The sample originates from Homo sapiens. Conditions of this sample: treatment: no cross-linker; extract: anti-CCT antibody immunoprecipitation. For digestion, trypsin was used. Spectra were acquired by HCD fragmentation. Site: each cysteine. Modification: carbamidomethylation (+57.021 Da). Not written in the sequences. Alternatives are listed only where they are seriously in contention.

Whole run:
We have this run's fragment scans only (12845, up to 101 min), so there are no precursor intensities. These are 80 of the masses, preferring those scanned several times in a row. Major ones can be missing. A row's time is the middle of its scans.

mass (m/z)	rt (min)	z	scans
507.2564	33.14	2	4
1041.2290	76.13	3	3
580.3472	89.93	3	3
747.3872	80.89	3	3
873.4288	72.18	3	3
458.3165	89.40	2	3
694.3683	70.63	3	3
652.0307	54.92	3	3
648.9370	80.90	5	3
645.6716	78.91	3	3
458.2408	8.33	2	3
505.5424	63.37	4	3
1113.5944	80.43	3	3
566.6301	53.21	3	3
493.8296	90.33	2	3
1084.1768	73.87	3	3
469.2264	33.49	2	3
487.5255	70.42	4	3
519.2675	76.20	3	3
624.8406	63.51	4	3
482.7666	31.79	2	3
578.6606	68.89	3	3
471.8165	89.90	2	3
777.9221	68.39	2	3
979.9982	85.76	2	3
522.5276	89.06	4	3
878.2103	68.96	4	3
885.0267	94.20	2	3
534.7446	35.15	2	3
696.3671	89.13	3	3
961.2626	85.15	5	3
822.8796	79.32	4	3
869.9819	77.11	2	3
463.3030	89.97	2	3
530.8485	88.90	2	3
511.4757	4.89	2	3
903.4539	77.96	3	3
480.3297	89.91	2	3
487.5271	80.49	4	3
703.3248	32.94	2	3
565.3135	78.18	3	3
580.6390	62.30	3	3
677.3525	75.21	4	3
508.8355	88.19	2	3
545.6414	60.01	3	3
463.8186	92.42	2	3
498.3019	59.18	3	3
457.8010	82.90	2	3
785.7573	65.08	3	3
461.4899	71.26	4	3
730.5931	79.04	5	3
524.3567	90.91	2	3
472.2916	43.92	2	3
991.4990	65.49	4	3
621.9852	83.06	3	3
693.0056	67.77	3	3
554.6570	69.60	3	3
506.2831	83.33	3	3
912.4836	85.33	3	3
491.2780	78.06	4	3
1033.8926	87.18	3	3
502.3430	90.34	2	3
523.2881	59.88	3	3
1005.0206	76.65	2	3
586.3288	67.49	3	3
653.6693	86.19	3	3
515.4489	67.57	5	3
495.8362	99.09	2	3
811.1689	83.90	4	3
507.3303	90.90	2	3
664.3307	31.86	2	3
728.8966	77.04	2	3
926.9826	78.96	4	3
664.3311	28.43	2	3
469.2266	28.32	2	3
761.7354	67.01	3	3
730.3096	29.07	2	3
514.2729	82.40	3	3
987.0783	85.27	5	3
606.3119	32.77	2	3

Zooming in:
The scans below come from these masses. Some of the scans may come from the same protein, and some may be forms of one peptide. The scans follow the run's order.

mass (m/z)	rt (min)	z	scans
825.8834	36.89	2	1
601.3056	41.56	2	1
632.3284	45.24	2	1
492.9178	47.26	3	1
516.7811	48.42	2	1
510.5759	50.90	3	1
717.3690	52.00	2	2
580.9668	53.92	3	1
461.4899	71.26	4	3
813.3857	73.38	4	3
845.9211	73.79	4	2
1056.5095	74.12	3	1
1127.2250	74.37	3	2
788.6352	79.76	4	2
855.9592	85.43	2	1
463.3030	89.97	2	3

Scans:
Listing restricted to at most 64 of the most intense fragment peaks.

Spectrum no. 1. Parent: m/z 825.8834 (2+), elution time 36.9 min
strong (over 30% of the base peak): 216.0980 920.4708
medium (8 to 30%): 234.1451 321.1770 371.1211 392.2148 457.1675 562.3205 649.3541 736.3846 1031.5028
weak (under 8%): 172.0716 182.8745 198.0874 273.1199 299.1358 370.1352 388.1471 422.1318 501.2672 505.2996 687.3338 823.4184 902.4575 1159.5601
Candidates:
  TNGDSQQPSSSGLASSK, very strong
Explained peaks: [(172.0716, "internal-NG"), (198.0874, "b2-H2O"), (216.0980, "b2"), (234.1451, "y2"), (273.1199, "b3"), (321.1770, "y3"), (370.1352, "b4-H2O"), (371.1211, "b4-NH3"), (388.1471, "b4"), (392.2148, "y4"), (457.1675, "b5-H2O"), (505.2996, "y5"), (562.3205, "y6"), (649.3541, "y7"), (736.3846, "y8"), (823.4184, "y9"), (902.4575, "y10-H2O"), (920.4708, "y10"), (1031.5028, "y11-NH3"), (1159.5601, "y12-NH3")]

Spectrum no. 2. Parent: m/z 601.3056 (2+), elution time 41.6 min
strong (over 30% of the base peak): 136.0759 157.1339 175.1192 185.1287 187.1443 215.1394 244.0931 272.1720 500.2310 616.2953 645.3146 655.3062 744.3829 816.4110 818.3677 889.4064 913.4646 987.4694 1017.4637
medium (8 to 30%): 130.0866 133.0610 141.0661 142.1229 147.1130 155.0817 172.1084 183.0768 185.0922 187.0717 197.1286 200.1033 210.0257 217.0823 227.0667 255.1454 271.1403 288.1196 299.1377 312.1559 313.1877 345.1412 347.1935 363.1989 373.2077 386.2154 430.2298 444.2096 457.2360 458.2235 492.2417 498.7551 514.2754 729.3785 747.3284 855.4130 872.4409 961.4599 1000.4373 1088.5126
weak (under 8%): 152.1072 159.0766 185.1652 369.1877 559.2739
Candidates:
  LTDQVMQNPR, very strong
Explained peaks: [(175.1192, "y1"), (187.1443, "a2"), (197.1286, "b2-H2O"), (215.1394, "b2"), (255.1454, "y2-NH3"), (272.1720, "y2"), (312.1559, "b3-H2O"), (345.1412, "internal-TDQ"), (369.1877, "y3-NH3"), (386.2154, "y3"), (430.2298, "a4"), (444.2096, "internal-TDQV"), (458.2235, "b4"), (514.2754, "y4"), (645.3146, "y5"), (744.3829, "y6"), (855.4130, "y7-NH3"), (872.4409, "y7"), (987.4694, "y8"), (1088.5126, "y9")]

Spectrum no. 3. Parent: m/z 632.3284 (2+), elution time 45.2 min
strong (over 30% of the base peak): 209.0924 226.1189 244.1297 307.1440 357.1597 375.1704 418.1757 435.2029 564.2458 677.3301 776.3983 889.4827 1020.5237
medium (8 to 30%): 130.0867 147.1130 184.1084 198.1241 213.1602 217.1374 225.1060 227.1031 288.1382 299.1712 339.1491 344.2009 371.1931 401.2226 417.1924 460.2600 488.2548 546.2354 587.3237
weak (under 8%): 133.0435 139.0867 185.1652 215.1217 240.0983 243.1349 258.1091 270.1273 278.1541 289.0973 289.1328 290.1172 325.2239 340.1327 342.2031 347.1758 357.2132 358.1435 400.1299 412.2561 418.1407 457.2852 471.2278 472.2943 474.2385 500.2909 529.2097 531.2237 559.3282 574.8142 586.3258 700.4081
Candidates:
  DKMLVIEQCK, very strong
Explained peaks: [(130.0867, "y1-NH3"), (133.0435, "immonium C(cam)"), (147.1130, "y1"), (185.1652, "internal-LV-CO"), (213.1602, "internal-LV"), (226.1189, "b2-H2O"), (227.1031, "b2-NH3"), (240.0983, "internal-EQ-H2O"), (243.1349, "internal-IE"), (244.1297, "b2"), (258.1091, "internal-EQ"), (289.0973, "internal-QC"), (289.1328, "y2-H2O"), (290.1172, "y2-NH3"), (307.1440, "y2"), (342.2031, "internal-VIE"), (344.2009, "internal-MLV"), (347.1758, "a3"), (357.1597, "b3-H2O"), (358.1435, "b3-NH3"), (371.1931, "internal-IEQ"), (375.1704, "b3"), (400.1299, "internal-EQC-H2O"), (417.1924, "y3-H2O"), (418.1407, "internal-EQC"), (418.1757, "y3-NH3"), (435.2029, "y3"), (457.2852, "internal-MLVI"), (460.2600, "a4"), (471.2278, "b4-NH3"), (472.2943, "internal-KMLV"), (488.2548, "b4"), (531.2237, "internal-IEQC"), (546.2354, "y4-H2O"), (559.3282, "a5"), (564.2458, "y4"), (574.8142, "y9(2+)"), (587.3237, "b5"), (677.3301, "y5"), (700.4081, "b6"), (776.3983, "y6"), (889.4827, "y7"), (1020.5237, "y8")]

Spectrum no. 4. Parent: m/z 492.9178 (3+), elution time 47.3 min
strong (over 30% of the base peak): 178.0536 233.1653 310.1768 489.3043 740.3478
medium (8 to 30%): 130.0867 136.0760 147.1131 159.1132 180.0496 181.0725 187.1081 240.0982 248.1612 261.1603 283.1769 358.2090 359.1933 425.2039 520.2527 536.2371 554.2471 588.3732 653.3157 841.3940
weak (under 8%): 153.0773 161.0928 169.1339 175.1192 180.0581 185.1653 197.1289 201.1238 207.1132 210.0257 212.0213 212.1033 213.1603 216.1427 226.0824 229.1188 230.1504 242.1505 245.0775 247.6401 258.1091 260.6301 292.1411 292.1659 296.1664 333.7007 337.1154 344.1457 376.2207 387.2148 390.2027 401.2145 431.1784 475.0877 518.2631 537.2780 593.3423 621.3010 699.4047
Candidates:
  [+43.0058]-HKLDVTSVEDYK, strong
Explained peaks: [(130.0867, "y1-NH3"), (136.0760, "immonium Y"), (147.1131, "y1"), (153.0773, "a1"), (181.0725, "b1"), (260.6301, "b4-NH3(2+)"), (292.1411, "b2-NH3"), (292.1659, "y2-H2O"), (310.1768, "y2"), (344.1457, "internal-VED"), (425.2039, "y3"), (431.1784, "internal-SVED"), (518.2631, "b9-NH3(2+)"), (520.2527, "b4-NH3"), (536.2371, "y4-H2O"), (537.2780, "b4"), (554.2471, "y4"), (653.3157, "y5"), (740.3478, "y6"), (841.3940, "y7")]

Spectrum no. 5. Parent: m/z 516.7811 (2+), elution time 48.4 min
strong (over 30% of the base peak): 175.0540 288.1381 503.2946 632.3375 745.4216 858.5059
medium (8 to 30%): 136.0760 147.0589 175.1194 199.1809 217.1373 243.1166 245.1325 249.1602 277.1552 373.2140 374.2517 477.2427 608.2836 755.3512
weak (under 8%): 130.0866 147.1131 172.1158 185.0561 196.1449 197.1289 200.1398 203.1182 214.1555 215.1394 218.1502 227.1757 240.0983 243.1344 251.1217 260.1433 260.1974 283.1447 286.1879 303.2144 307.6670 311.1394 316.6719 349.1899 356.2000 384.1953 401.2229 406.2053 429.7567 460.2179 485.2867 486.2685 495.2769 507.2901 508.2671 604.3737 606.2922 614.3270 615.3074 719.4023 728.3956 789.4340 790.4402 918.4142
Candidates:
  [+43.0058]-MIIEEAKR, strong
Explained peaks: [(147.0589, "a1"), (175.0540, "b1"), (175.1194, "y1"), (199.1809, "internal-II-CO"), (200.1398, "internal-AK"), (215.1394, "internal-IE-CO"), (227.1757, "internal-II"), (243.1344, "internal-IE"), (260.1433, "a2"), (286.1879, "y2-NH3"), (288.1381, "b2"), (303.2144, "y2"), (307.6670, "y5-H2O(2+)"), (316.6719, "y5(2+)"), (373.2140, "y6(2+)"), (374.2517, "y3"), (401.2229, "b3"), (429.7567, "y7(2+)"), (485.2867, "y4-H2O"), (486.2685, "y4-NH3"), (503.2946, "y4"), (508.2671, "precursor-NH3(2+)"), (614.3270, "y5-H2O"), (615.3074, "y5-NH3"), (632.3375, "y5"), (728.3956, "y6-NH3"), (745.4216, "y6"), (858.5059, "y7")]

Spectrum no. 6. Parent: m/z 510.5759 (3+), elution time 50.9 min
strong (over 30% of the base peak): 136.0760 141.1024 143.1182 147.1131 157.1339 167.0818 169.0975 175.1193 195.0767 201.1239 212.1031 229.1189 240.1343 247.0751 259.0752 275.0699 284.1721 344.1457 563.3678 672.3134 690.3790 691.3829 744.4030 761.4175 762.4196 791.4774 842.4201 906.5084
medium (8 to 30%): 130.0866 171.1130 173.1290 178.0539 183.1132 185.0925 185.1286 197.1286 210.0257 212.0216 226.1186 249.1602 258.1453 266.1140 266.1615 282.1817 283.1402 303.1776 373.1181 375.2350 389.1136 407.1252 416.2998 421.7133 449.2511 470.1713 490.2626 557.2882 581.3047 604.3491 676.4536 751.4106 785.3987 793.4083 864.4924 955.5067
Candidates:
  EM[+31.9898]NPALGIDCLHK, strong
Explained peaks: [(130.0866, "y1-NH3"), (147.1131, "y1"), (266.1615, "y2-H2O"), (275.0699, "b2-H2O"), (284.1721, "y2"), (389.1136, "b3-H2O"), (407.1252, "b3"), (421.7133, "y7(2+)"), (557.2882, "y4"), (672.3134, "y5"), (785.3987, "y6"), (842.4201, "y7"), (955.5067, "y8")]

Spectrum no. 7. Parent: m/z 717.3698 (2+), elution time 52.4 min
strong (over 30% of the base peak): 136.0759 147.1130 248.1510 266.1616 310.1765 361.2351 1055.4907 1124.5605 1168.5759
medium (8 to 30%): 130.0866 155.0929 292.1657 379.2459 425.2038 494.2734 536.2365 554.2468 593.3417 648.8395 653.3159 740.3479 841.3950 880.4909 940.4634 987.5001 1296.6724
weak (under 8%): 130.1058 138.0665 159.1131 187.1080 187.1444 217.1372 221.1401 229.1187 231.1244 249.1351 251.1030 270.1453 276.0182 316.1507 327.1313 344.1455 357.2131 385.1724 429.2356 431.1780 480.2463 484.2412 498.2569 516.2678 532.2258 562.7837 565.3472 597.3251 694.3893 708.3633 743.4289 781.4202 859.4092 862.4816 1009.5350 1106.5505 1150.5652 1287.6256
Against scan 4, this peptide measures about 43.01 Da lighter. The peaks in common include that scan's y1, y2, y3, y4, y5, y6 and y7. Moved by the same mass: that scan's b4 to 494.2734.
Candidates:
  HKLDVTSVEDYK, very strong
Explained peaks: [(130.0866, "y1-NH3"), (136.0759, "immonium Y"), (147.1130, "y1"), (159.1131, "internal-SV-CO"), (187.1080, "internal-SV"), (229.1187, "internal-LD"), (248.1510, "b2-H2O"), (249.1351, "b2-NH3"), (266.1616, "b2"), (292.1657, "y2-H2O"), (310.1765, "y2"), (316.1507, "internal-DVT"), (344.1455, "internal-VED"), (357.2131, "internal-KLD"), (361.2351, "b3-H2O"), (379.2459, "b3"), (425.2038, "y3"), (429.2356, "internal-LDVT"), (431.1780, "internal-SVED"), (494.2734, "b4"), (536.2365, "y4-H2O"), (554.2468, "y4"), (562.7837, "b10(2+)"), (565.3472, "a5"), (593.3417, "b5"), (648.8395, "y11(2+)"), (653.3159, "y5"), (694.3893, "b6"), (708.3633, "precursor-H2O(2+)"), (740.3479, "y6"), (781.4202, "b7"), (841.3950, "y7"), (862.4816, "b8-H2O"), (880.4909, "b8"), (940.4634, "y8"), (1009.5350, "b9"), (1055.4907, "y9"), (1106.5505, "b10-H2O"), (1124.5605, "b10"), (1150.5652, "y10-H2O"), (1168.5759, "y10"), (1287.6256, "b11"), (1296.6724, "y11")]

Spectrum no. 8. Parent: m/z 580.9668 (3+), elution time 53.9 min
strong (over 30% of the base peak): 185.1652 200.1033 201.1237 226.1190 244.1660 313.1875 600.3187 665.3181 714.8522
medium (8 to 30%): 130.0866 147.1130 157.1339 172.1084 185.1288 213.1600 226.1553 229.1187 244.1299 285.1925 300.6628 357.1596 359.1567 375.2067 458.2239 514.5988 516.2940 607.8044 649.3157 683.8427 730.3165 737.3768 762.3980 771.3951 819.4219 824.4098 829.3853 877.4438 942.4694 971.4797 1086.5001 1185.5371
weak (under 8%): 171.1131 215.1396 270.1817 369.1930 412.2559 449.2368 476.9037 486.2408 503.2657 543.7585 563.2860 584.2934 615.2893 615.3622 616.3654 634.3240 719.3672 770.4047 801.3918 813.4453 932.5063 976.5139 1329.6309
Candidates:
  [+43.0058]-GVIVDKDFSHPQMPK, strong
Explained peaks: [(130.0866, "y1-NH3"), (147.1130, "y1"), (172.1084, "a2"), (185.1652, "internal-VI-CO"), (200.1033, "b2"), (213.1600, "internal-VI"), (226.1190, "internal-PQ"), (226.1553, "y2-H2O"), (244.1299, "internal-DK"), (244.1660, "y2"), (285.1925, "a3"), (300.6628, "y5(2+)"), (313.1875, "b3"), (357.1596, "internal-PQM"), (359.1567, "internal-DKD"), (369.1930, "y6(2+)"), (375.2067, "y3"), (412.2559, "b4"), (458.2239, "internal-VDKD"), (476.9037, "y12(3+)"), (486.2408, "y8(2+)"), (503.2657, "y4"), (514.5988, "y13(3+)"), (543.7585, "y9(2+)"), (600.3187, "y5"), (607.8044, "y10(2+)"), (665.3181, "y11(2+)"), (683.8427, "b12(2+)"), (714.8522, "y12(2+)"), (737.3768, "y6"), (770.4047, "b7"), (771.3951, "y13(2+)"), (824.4098, "y7"), (971.4797, "y8"), (1086.5001, "y9"), (1329.6309, "y11")]

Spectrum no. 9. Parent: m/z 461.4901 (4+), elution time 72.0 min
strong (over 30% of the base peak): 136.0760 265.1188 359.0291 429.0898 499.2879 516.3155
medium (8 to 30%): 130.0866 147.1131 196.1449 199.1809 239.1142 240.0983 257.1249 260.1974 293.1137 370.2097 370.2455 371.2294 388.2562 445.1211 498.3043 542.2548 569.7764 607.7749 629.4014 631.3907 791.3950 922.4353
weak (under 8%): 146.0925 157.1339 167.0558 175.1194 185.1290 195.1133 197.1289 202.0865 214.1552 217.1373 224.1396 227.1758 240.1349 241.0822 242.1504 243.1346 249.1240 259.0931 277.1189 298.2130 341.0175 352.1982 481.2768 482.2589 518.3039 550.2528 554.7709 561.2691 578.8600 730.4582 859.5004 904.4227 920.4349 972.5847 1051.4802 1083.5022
Candidates:
  YEKEKFEEMIQQIK, very strong
Explained peaks: [(130.0866, "y1-NH3"), (136.0760, "immonium Y"), (147.1131, "y1"), (214.1552, "internal-IQ-CO"), (241.0822, "internal-EE-H2O"), (242.1504, "internal-IQ"), (249.1240, "internal-FE-CO"), (257.1249, "internal-QQ"), (259.0931, "internal-EE"), (260.1974, "y2"), (265.1188, "a2"), (277.1189, "internal-FE"), (293.1137, "b2"), (370.2097, "internal-IQQ"), (370.2455, "y3-H2O"), (371.2294, "y3-NH3"), (388.2562, "y3"), (498.3043, "y4-H2O"), (499.2879, "y4-NH3"), (516.3155, "y4"), (542.2548, "b8(2+)"), (550.2528, "b4"), (607.7749, "b9(2+)"), (629.4014, "y5"), (1083.5022, "b8")]

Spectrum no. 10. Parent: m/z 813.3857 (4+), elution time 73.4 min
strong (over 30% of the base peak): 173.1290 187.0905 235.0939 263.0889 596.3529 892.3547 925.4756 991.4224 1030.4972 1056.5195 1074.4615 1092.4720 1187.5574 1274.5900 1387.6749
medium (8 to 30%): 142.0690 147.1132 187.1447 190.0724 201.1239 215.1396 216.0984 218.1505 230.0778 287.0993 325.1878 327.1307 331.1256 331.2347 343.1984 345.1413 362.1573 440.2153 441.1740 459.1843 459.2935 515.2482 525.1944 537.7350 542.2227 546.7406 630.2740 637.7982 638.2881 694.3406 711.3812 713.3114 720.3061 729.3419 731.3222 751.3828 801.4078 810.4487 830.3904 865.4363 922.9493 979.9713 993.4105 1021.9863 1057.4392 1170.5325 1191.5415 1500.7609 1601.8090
Candidates:
  MMVDKDGDVTVTNDGATILSMMDVDHQIAK, very strong
Explained peaks: [(147.1132, "y1"), (187.1447, "internal-TI-CO"), (201.1239, "y2-NH3"), (215.1396, "internal-TI"), (216.0984, "internal-TN"), (218.1505, "y2"), (230.0778, "internal-ND"), (235.0939, "a2"), (263.0889, "b2"), (287.0993, "internal-NDG"), (331.1256, "internal-TND"), (331.2347, "y3"), (343.1984, "internal-VDK"), (345.1413, "internal-DGAT"), (362.1573, "b3"), (459.2935, "y4"), (537.7350, "b10-H2O(2+)"), (546.7406, "b10(2+)"), (596.3529, "y5"), (637.7982, "y11(2+)"), (638.2881, "b12-NH3(2+)"), (694.3406, "y12(2+)"), (711.3812, "y6"), (720.3061, "b6"), (801.4078, "y14(2+)"), (810.4487, "y7"), (865.4363, "y16(2+)"), (892.3547, "b8"), (922.9493, "y17(2+)"), (925.4756, "y8"), (979.9713, "y18(2+)"), (991.4224, "b9"), (1021.9863, "y19-NH3(2+)"), (1030.4972, "y19(2+)"), (1056.5195, "y9"), (1074.4615, "b10-H2O"), (1092.4720, "b10"), (1170.5325, "y10-NH3"), (1187.5574, "y10"), (1191.5415, "b11"), (1274.5900, "y11"), (1387.6749, "y12"), (1500.7609, "y13"), (1601.8090, "y14")]

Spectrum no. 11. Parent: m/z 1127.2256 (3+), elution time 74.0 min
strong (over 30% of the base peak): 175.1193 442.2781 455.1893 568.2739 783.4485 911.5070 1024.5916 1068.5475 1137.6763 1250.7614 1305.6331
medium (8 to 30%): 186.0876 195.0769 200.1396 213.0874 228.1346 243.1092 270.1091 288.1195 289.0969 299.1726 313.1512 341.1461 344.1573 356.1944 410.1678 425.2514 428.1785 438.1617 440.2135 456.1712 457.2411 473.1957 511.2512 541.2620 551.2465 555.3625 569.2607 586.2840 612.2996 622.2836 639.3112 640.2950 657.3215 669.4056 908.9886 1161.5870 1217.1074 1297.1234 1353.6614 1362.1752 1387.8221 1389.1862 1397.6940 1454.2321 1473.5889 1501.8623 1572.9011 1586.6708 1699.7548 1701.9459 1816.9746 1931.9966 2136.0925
Candidates:
  ETGANLAICQWGFDDEANHLLLQNNLPAVR, very strong
Explained peaks: [(175.1193, "y1"), (186.0876, "internal-AN"), (200.1396, "internal-NL-CO"), (213.0874, "b2-H2O"), (228.1346, "internal-NL"), (243.1092, "internal-QN"), (270.1091, "b3-H2O"), (288.1195, "b3"), (289.0969, "internal-CQ"), (299.1726, "internal-ANL"), (341.1461, "b4-H2O"), (344.1573, "internal-TGAN"), (356.1944, "internal-LQN"), (425.2514, "y4-NH3"), (442.2781, "y4"), (455.1893, "b5-H2O"), (456.1712, "b5-NH3"), (473.1957, "b5"), (555.3625, "y5"), (568.2739, "b6-H2O"), (569.2607, "b6-NH3"), (586.2840, "b6"), (639.3112, "b7-H2O"), (640.2950, "b7-NH3"), (657.3215, "b7"), (669.4056, "y6"), (783.4485, "y7"), (908.9886, "y16(2+)"), (911.5070, "y8"), (1024.5916, "y9"), (1068.5475, "y19(2+)"), (1137.6763, "y10"), (1161.5870, "y20(2+)"), (1217.1074, "y21-NH3(2+)"), (1250.7614, "y11"), (1297.1234, "y22-NH3(2+)"), (1305.6331, "y22(2+)"), (1353.6614, "y23-NH3(2+)"), (1362.1752, "y23(2+)"), (1387.8221, "y12"), (1389.1862, "y24-NH3(2+)"), (1397.6940, "y24(2+)"), (1454.2321, "y25(2+)"), (1501.8623, "y13"), (1572.9011, "y14"), (1701.9459, "y15"), (1816.9746, "y16"), (1931.9966, "y17"), (2136.0925, "y19")]

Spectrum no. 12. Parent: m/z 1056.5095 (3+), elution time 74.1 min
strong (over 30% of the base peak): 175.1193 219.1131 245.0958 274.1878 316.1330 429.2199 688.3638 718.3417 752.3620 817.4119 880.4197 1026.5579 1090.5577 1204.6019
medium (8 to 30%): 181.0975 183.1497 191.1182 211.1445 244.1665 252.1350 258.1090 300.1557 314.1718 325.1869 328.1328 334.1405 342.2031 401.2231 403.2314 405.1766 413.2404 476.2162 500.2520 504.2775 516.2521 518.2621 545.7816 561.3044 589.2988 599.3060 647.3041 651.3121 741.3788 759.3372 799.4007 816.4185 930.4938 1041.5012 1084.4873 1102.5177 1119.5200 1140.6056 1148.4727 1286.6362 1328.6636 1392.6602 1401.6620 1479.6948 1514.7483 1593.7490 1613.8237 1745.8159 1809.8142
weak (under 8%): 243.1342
Candidates:
  AFADALEVIPM[+15.9949]ALSENSGMNPIQTM[+15.9949]TEVR, very strong
Explained peaks: [(175.1193, "y1"), (183.1497, "internal-IP-CO"), (191.1182, "a2"), (211.1445, "internal-IP"), (219.1131, "b2"), (243.1342, "internal-LE"), (245.0958, "internal-PM[+15.9949]"), (258.1090, "internal-ADA"), (274.1878, "y2"), (300.1557, "internal-DAL"), (314.1718, "internal-ALE"), (316.1330, "internal-PM[+15.9949]A"), (325.1869, "internal-NPI"), (334.1405, "internal-FAD"), (342.2031, "internal-LEV"), (403.2314, "y3"), (405.1766, "b4"), (413.2404, "internal-ALEV"), (429.2199, "internal-IPM[+15.9949]A"), (476.2162, "b5"), (504.2775, "y4"), (516.2521, "internal-PM[+15.9949]ALS"), (545.7816, "y9(2+)"), (561.3044, "a6"), (589.2988, "b6"), (651.3121, "y5"), (688.3638, "y6-CH4SO"), (718.3417, "b7"), (752.3620, "y6"), (799.4007, "b8-H2O"), (816.4185, "y7-CH4SO"), (817.4119, "b8"), (880.4197, "y7"), (930.4938, "b9"), (1026.5579, "y9-CH4SO"), (1090.5577, "y9"), (1119.5200, "y20(2+)"), (1140.6056, "y10-CH4SO"), (1204.6019, "y10"), (1328.6636, "y12-CH4SO"), (1392.6602, "y12"), (1479.6948, "y13"), (1593.7490, "y14"), (1745.8159, "y16-CH4SO"), (1809.8142, "y16")]

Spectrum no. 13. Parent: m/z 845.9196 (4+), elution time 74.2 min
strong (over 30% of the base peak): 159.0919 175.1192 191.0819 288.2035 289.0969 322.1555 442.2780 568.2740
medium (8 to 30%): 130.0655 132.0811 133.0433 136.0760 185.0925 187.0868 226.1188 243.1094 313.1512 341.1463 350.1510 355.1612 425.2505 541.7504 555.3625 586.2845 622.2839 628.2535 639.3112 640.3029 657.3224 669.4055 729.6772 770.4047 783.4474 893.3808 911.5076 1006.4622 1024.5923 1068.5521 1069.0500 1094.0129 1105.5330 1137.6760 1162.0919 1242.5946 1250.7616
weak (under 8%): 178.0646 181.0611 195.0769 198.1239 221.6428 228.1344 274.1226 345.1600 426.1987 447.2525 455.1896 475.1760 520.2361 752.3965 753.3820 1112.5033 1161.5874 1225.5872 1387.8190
Candidates:
  ETGANLAICQWGFDDEANHLLLQNNLPAVR at M+1, moderate
  ETGANLAICQ[+0.9840]WGFDDEANHLLLQNNLPAVR, very weak
Explained peaks (first sequence): [(133.0433, "immonium C(cam)"), (159.0919, "immonium W"), (175.1192, "y1"), (221.6428, "y4(2+)"), (228.1344, "internal-NL"), (243.1094, "internal-QN"), (274.1226, "internal-IC"), (289.0969, "internal-CQ"), (341.1463, "b4-H2O"), (345.1600, "internal-AIC"), (425.2505, "y4-NH3"), (442.2780, "y4"), (455.1896, "b5-H2O"), (475.1760, "internal-CQW"), (555.3625, "y5"), (568.2740, "b6-H2O"), (586.2845, "b6"), (639.3112, "b7-H2O"), (657.3224, "b7"), (669.4055, "y6"), (752.3965, "b8-H2O"), (753.3820, "b8-NH3"), (770.4047, "b8"), (783.4474, "y7"), (911.5076, "y8"), (1024.5923, "y9"), (1068.5521, "y19(2+)"), (1069.0500, "y19(2+) M+1"), (1137.6760, "y10"), (1161.5874, "y20(2+)"), (1162.0919, "y20(2+) M+1"), (1250.7616, "y11"), (1387.8190, "y12")]

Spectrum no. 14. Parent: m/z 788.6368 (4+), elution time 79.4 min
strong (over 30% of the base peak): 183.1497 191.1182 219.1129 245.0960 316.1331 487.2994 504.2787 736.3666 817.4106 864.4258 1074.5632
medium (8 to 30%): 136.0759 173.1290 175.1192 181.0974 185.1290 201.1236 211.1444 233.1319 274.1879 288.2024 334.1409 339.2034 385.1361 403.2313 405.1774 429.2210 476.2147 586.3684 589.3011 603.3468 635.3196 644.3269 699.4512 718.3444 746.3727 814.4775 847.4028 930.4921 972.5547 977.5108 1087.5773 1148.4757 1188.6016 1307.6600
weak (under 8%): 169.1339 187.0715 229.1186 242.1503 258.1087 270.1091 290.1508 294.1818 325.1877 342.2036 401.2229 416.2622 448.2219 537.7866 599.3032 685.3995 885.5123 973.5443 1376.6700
Against scan 12, this peptide measures about 15.99 Da lighter. Shared peaks include that scan's b6, b7, b8, b9, y1, y2, y3 and y4. Moved by the same mass, divided by the ion's charge: that scan's y5 to 635.3196, y6 to 736.3666, y7 to 864.4258, y9 to 1074.5632, y9(2+) to 537.7866.
Candidates:
  AFADALEVIPM[+15.9949]ALSENSGMNPIQTMTEVR, strong
  AFADALEVIPMALSENSGM[+15.9949]NPIQTMTEVR, very weak
Explained peaks (first sequence): [(173.1290, "internal-LS-CO"), (175.1192, "y1"), (183.1497, "internal-IP-CO"), (185.1290, "internal-AL"), (187.0715, "internal-AD"), (191.1182, "a2"), (201.1236, "internal-LS"), (211.1444, "internal-IP"), (219.1129, "b2"), (229.1186, "internal-EV"), (242.1503, "internal-IQ"), (245.0960, "internal-PM[+15.9949]"), (258.1087, "internal-ADA"), (274.1879, "y2"), (290.1508, "b3"), (316.1331, "internal-PM[+15.9949]A"), (325.1877, "internal-NPI"), (334.1409, "internal-FAD"), (339.2034, "internal-PIQ"), (342.2036, "internal-LEV"), (403.2313, "y3"), (405.1774, "b4"), (429.2210, "internal-IPM[+15.9949]A"), (448.2219, "a5"), (476.2147, "b5"), (504.2787, "y4"), (537.7866, "y9(2+)"), (589.3011, "b6"), (635.3196, "y5"), (718.3444, "b7"), (736.3666, "y6"), (817.4106, "b8"), (847.4028, "y7-NH3"), (864.4258, "y7"), (930.4921, "b9"), (977.5108, "y8"), (1074.5632, "y9"), (1188.6016, "y10"), (1376.6700, "y12")]

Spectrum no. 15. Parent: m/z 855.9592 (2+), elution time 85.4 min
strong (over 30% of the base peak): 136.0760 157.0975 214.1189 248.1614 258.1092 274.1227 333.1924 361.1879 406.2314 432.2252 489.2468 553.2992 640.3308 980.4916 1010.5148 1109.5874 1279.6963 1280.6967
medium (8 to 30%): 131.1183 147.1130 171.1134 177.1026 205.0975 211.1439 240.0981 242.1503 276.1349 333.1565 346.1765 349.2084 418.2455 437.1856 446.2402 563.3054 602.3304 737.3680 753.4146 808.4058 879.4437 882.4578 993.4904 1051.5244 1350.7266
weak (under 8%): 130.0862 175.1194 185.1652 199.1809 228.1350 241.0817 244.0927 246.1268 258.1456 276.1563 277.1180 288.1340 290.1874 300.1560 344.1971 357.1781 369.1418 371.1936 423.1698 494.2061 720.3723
Candidates:
  [+43.0058]-LGFAGLVQEISFGTTK, strong
Explained peaks: [(130.0862, "y1-NH3"), (147.1130, "y1"), (157.0975, "b1"), (171.1134, "internal-GL"), (177.1026, "internal-GF-CO"), (205.0975, "internal-GF"), (214.1189, "b2"), (228.1350, "internal-VQ"), (240.0981, "internal-QE-H2O"), (242.1503, "internal-AGL"), (248.1614, "y2"), (258.1092, "internal-QE"), (276.1349, "internal-GFA"), (333.1565, "internal-GFAG"), (333.1924, "a3"), (349.2084, "y3"), (357.1781, "internal-VQE"), (361.1879, "b3"), (371.1936, "internal-QEI"), (406.2314, "y4"), (432.2252, "b4"), (489.2468, "b5"), (553.2992, "y5"), (602.3304, "b6"), (640.3308, "y6"), (753.4146, "y7"), (882.4578, "y8"), (993.4904, "y9-NH3"), (1010.5148, "y9"), (1109.5874, "y10"), (1279.6963, "y12"), (1280.6967, "y12 M+1"), (1350.7266, "y13")]

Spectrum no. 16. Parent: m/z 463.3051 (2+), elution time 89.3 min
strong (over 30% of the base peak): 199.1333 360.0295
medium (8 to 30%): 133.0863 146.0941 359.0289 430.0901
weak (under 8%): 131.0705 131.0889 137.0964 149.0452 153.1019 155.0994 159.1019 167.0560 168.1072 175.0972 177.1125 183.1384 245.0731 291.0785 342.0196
Candidates: unknown

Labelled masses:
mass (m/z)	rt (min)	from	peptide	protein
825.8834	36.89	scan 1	TNGDSQQPSSSGLASSK	NUP50
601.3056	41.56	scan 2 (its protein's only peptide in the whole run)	LTDQVMQNPR	NAP1L4 (rests on one peptide)
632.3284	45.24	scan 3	DKMLVIEQCK	CCT5
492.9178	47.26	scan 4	[+43.0058]-HKLDVTSVEDYK	CCT5
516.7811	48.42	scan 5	[+43.0058]-MIIEEAKR	CCT5 (or a close relative)
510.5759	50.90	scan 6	EM[+31.9898]NPALGIDCLHK	CCT5
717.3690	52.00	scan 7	HKLDVTSVEDYK	CCT5
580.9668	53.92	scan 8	[+43.0058]-GVIVDKDFSHPQMPK	CCT5
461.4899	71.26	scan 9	YEKEKFEEMIQQIK	CCT5
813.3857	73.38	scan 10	MMVDKDGDVTVTNDGATILSMMDVDHQIAK	CCT5
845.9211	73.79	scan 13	ETGANLAICQWGFDDEANHLLLQNNLPAVR at M+1 (modification uncertain)	CCT5
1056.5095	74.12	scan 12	AFADALEVIPM[+15.9949]ALSENSGMNPIQTM[+15.9949]TEVR	CCT5
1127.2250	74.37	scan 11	ETGANLAICQWGFDDEANHLLLQNNLPAVR	CCT5
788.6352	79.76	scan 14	AFADALEVIPM[+15.9949]ALSENSGMNPIQTMTEVR (site uncertain)	CCT5
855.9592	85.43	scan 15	[+43.0058]-LGFAGLVQEISFGTTK	CCT5
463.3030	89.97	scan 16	no label	-

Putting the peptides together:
- Scans 3, 4, 5, 6, 7, 8, 9, 10, 11, 12, 13, 14 and 15: 10 peptides of T-complex protein 1 subunit epsilon (CCT5, P48643). These scans cover residues 60-89, 227-241, 264-275, 280-323, 353-378, 393-400, 450-478 and 484-496 of its 541 residues. 1 of the peptides could also come from a close relative.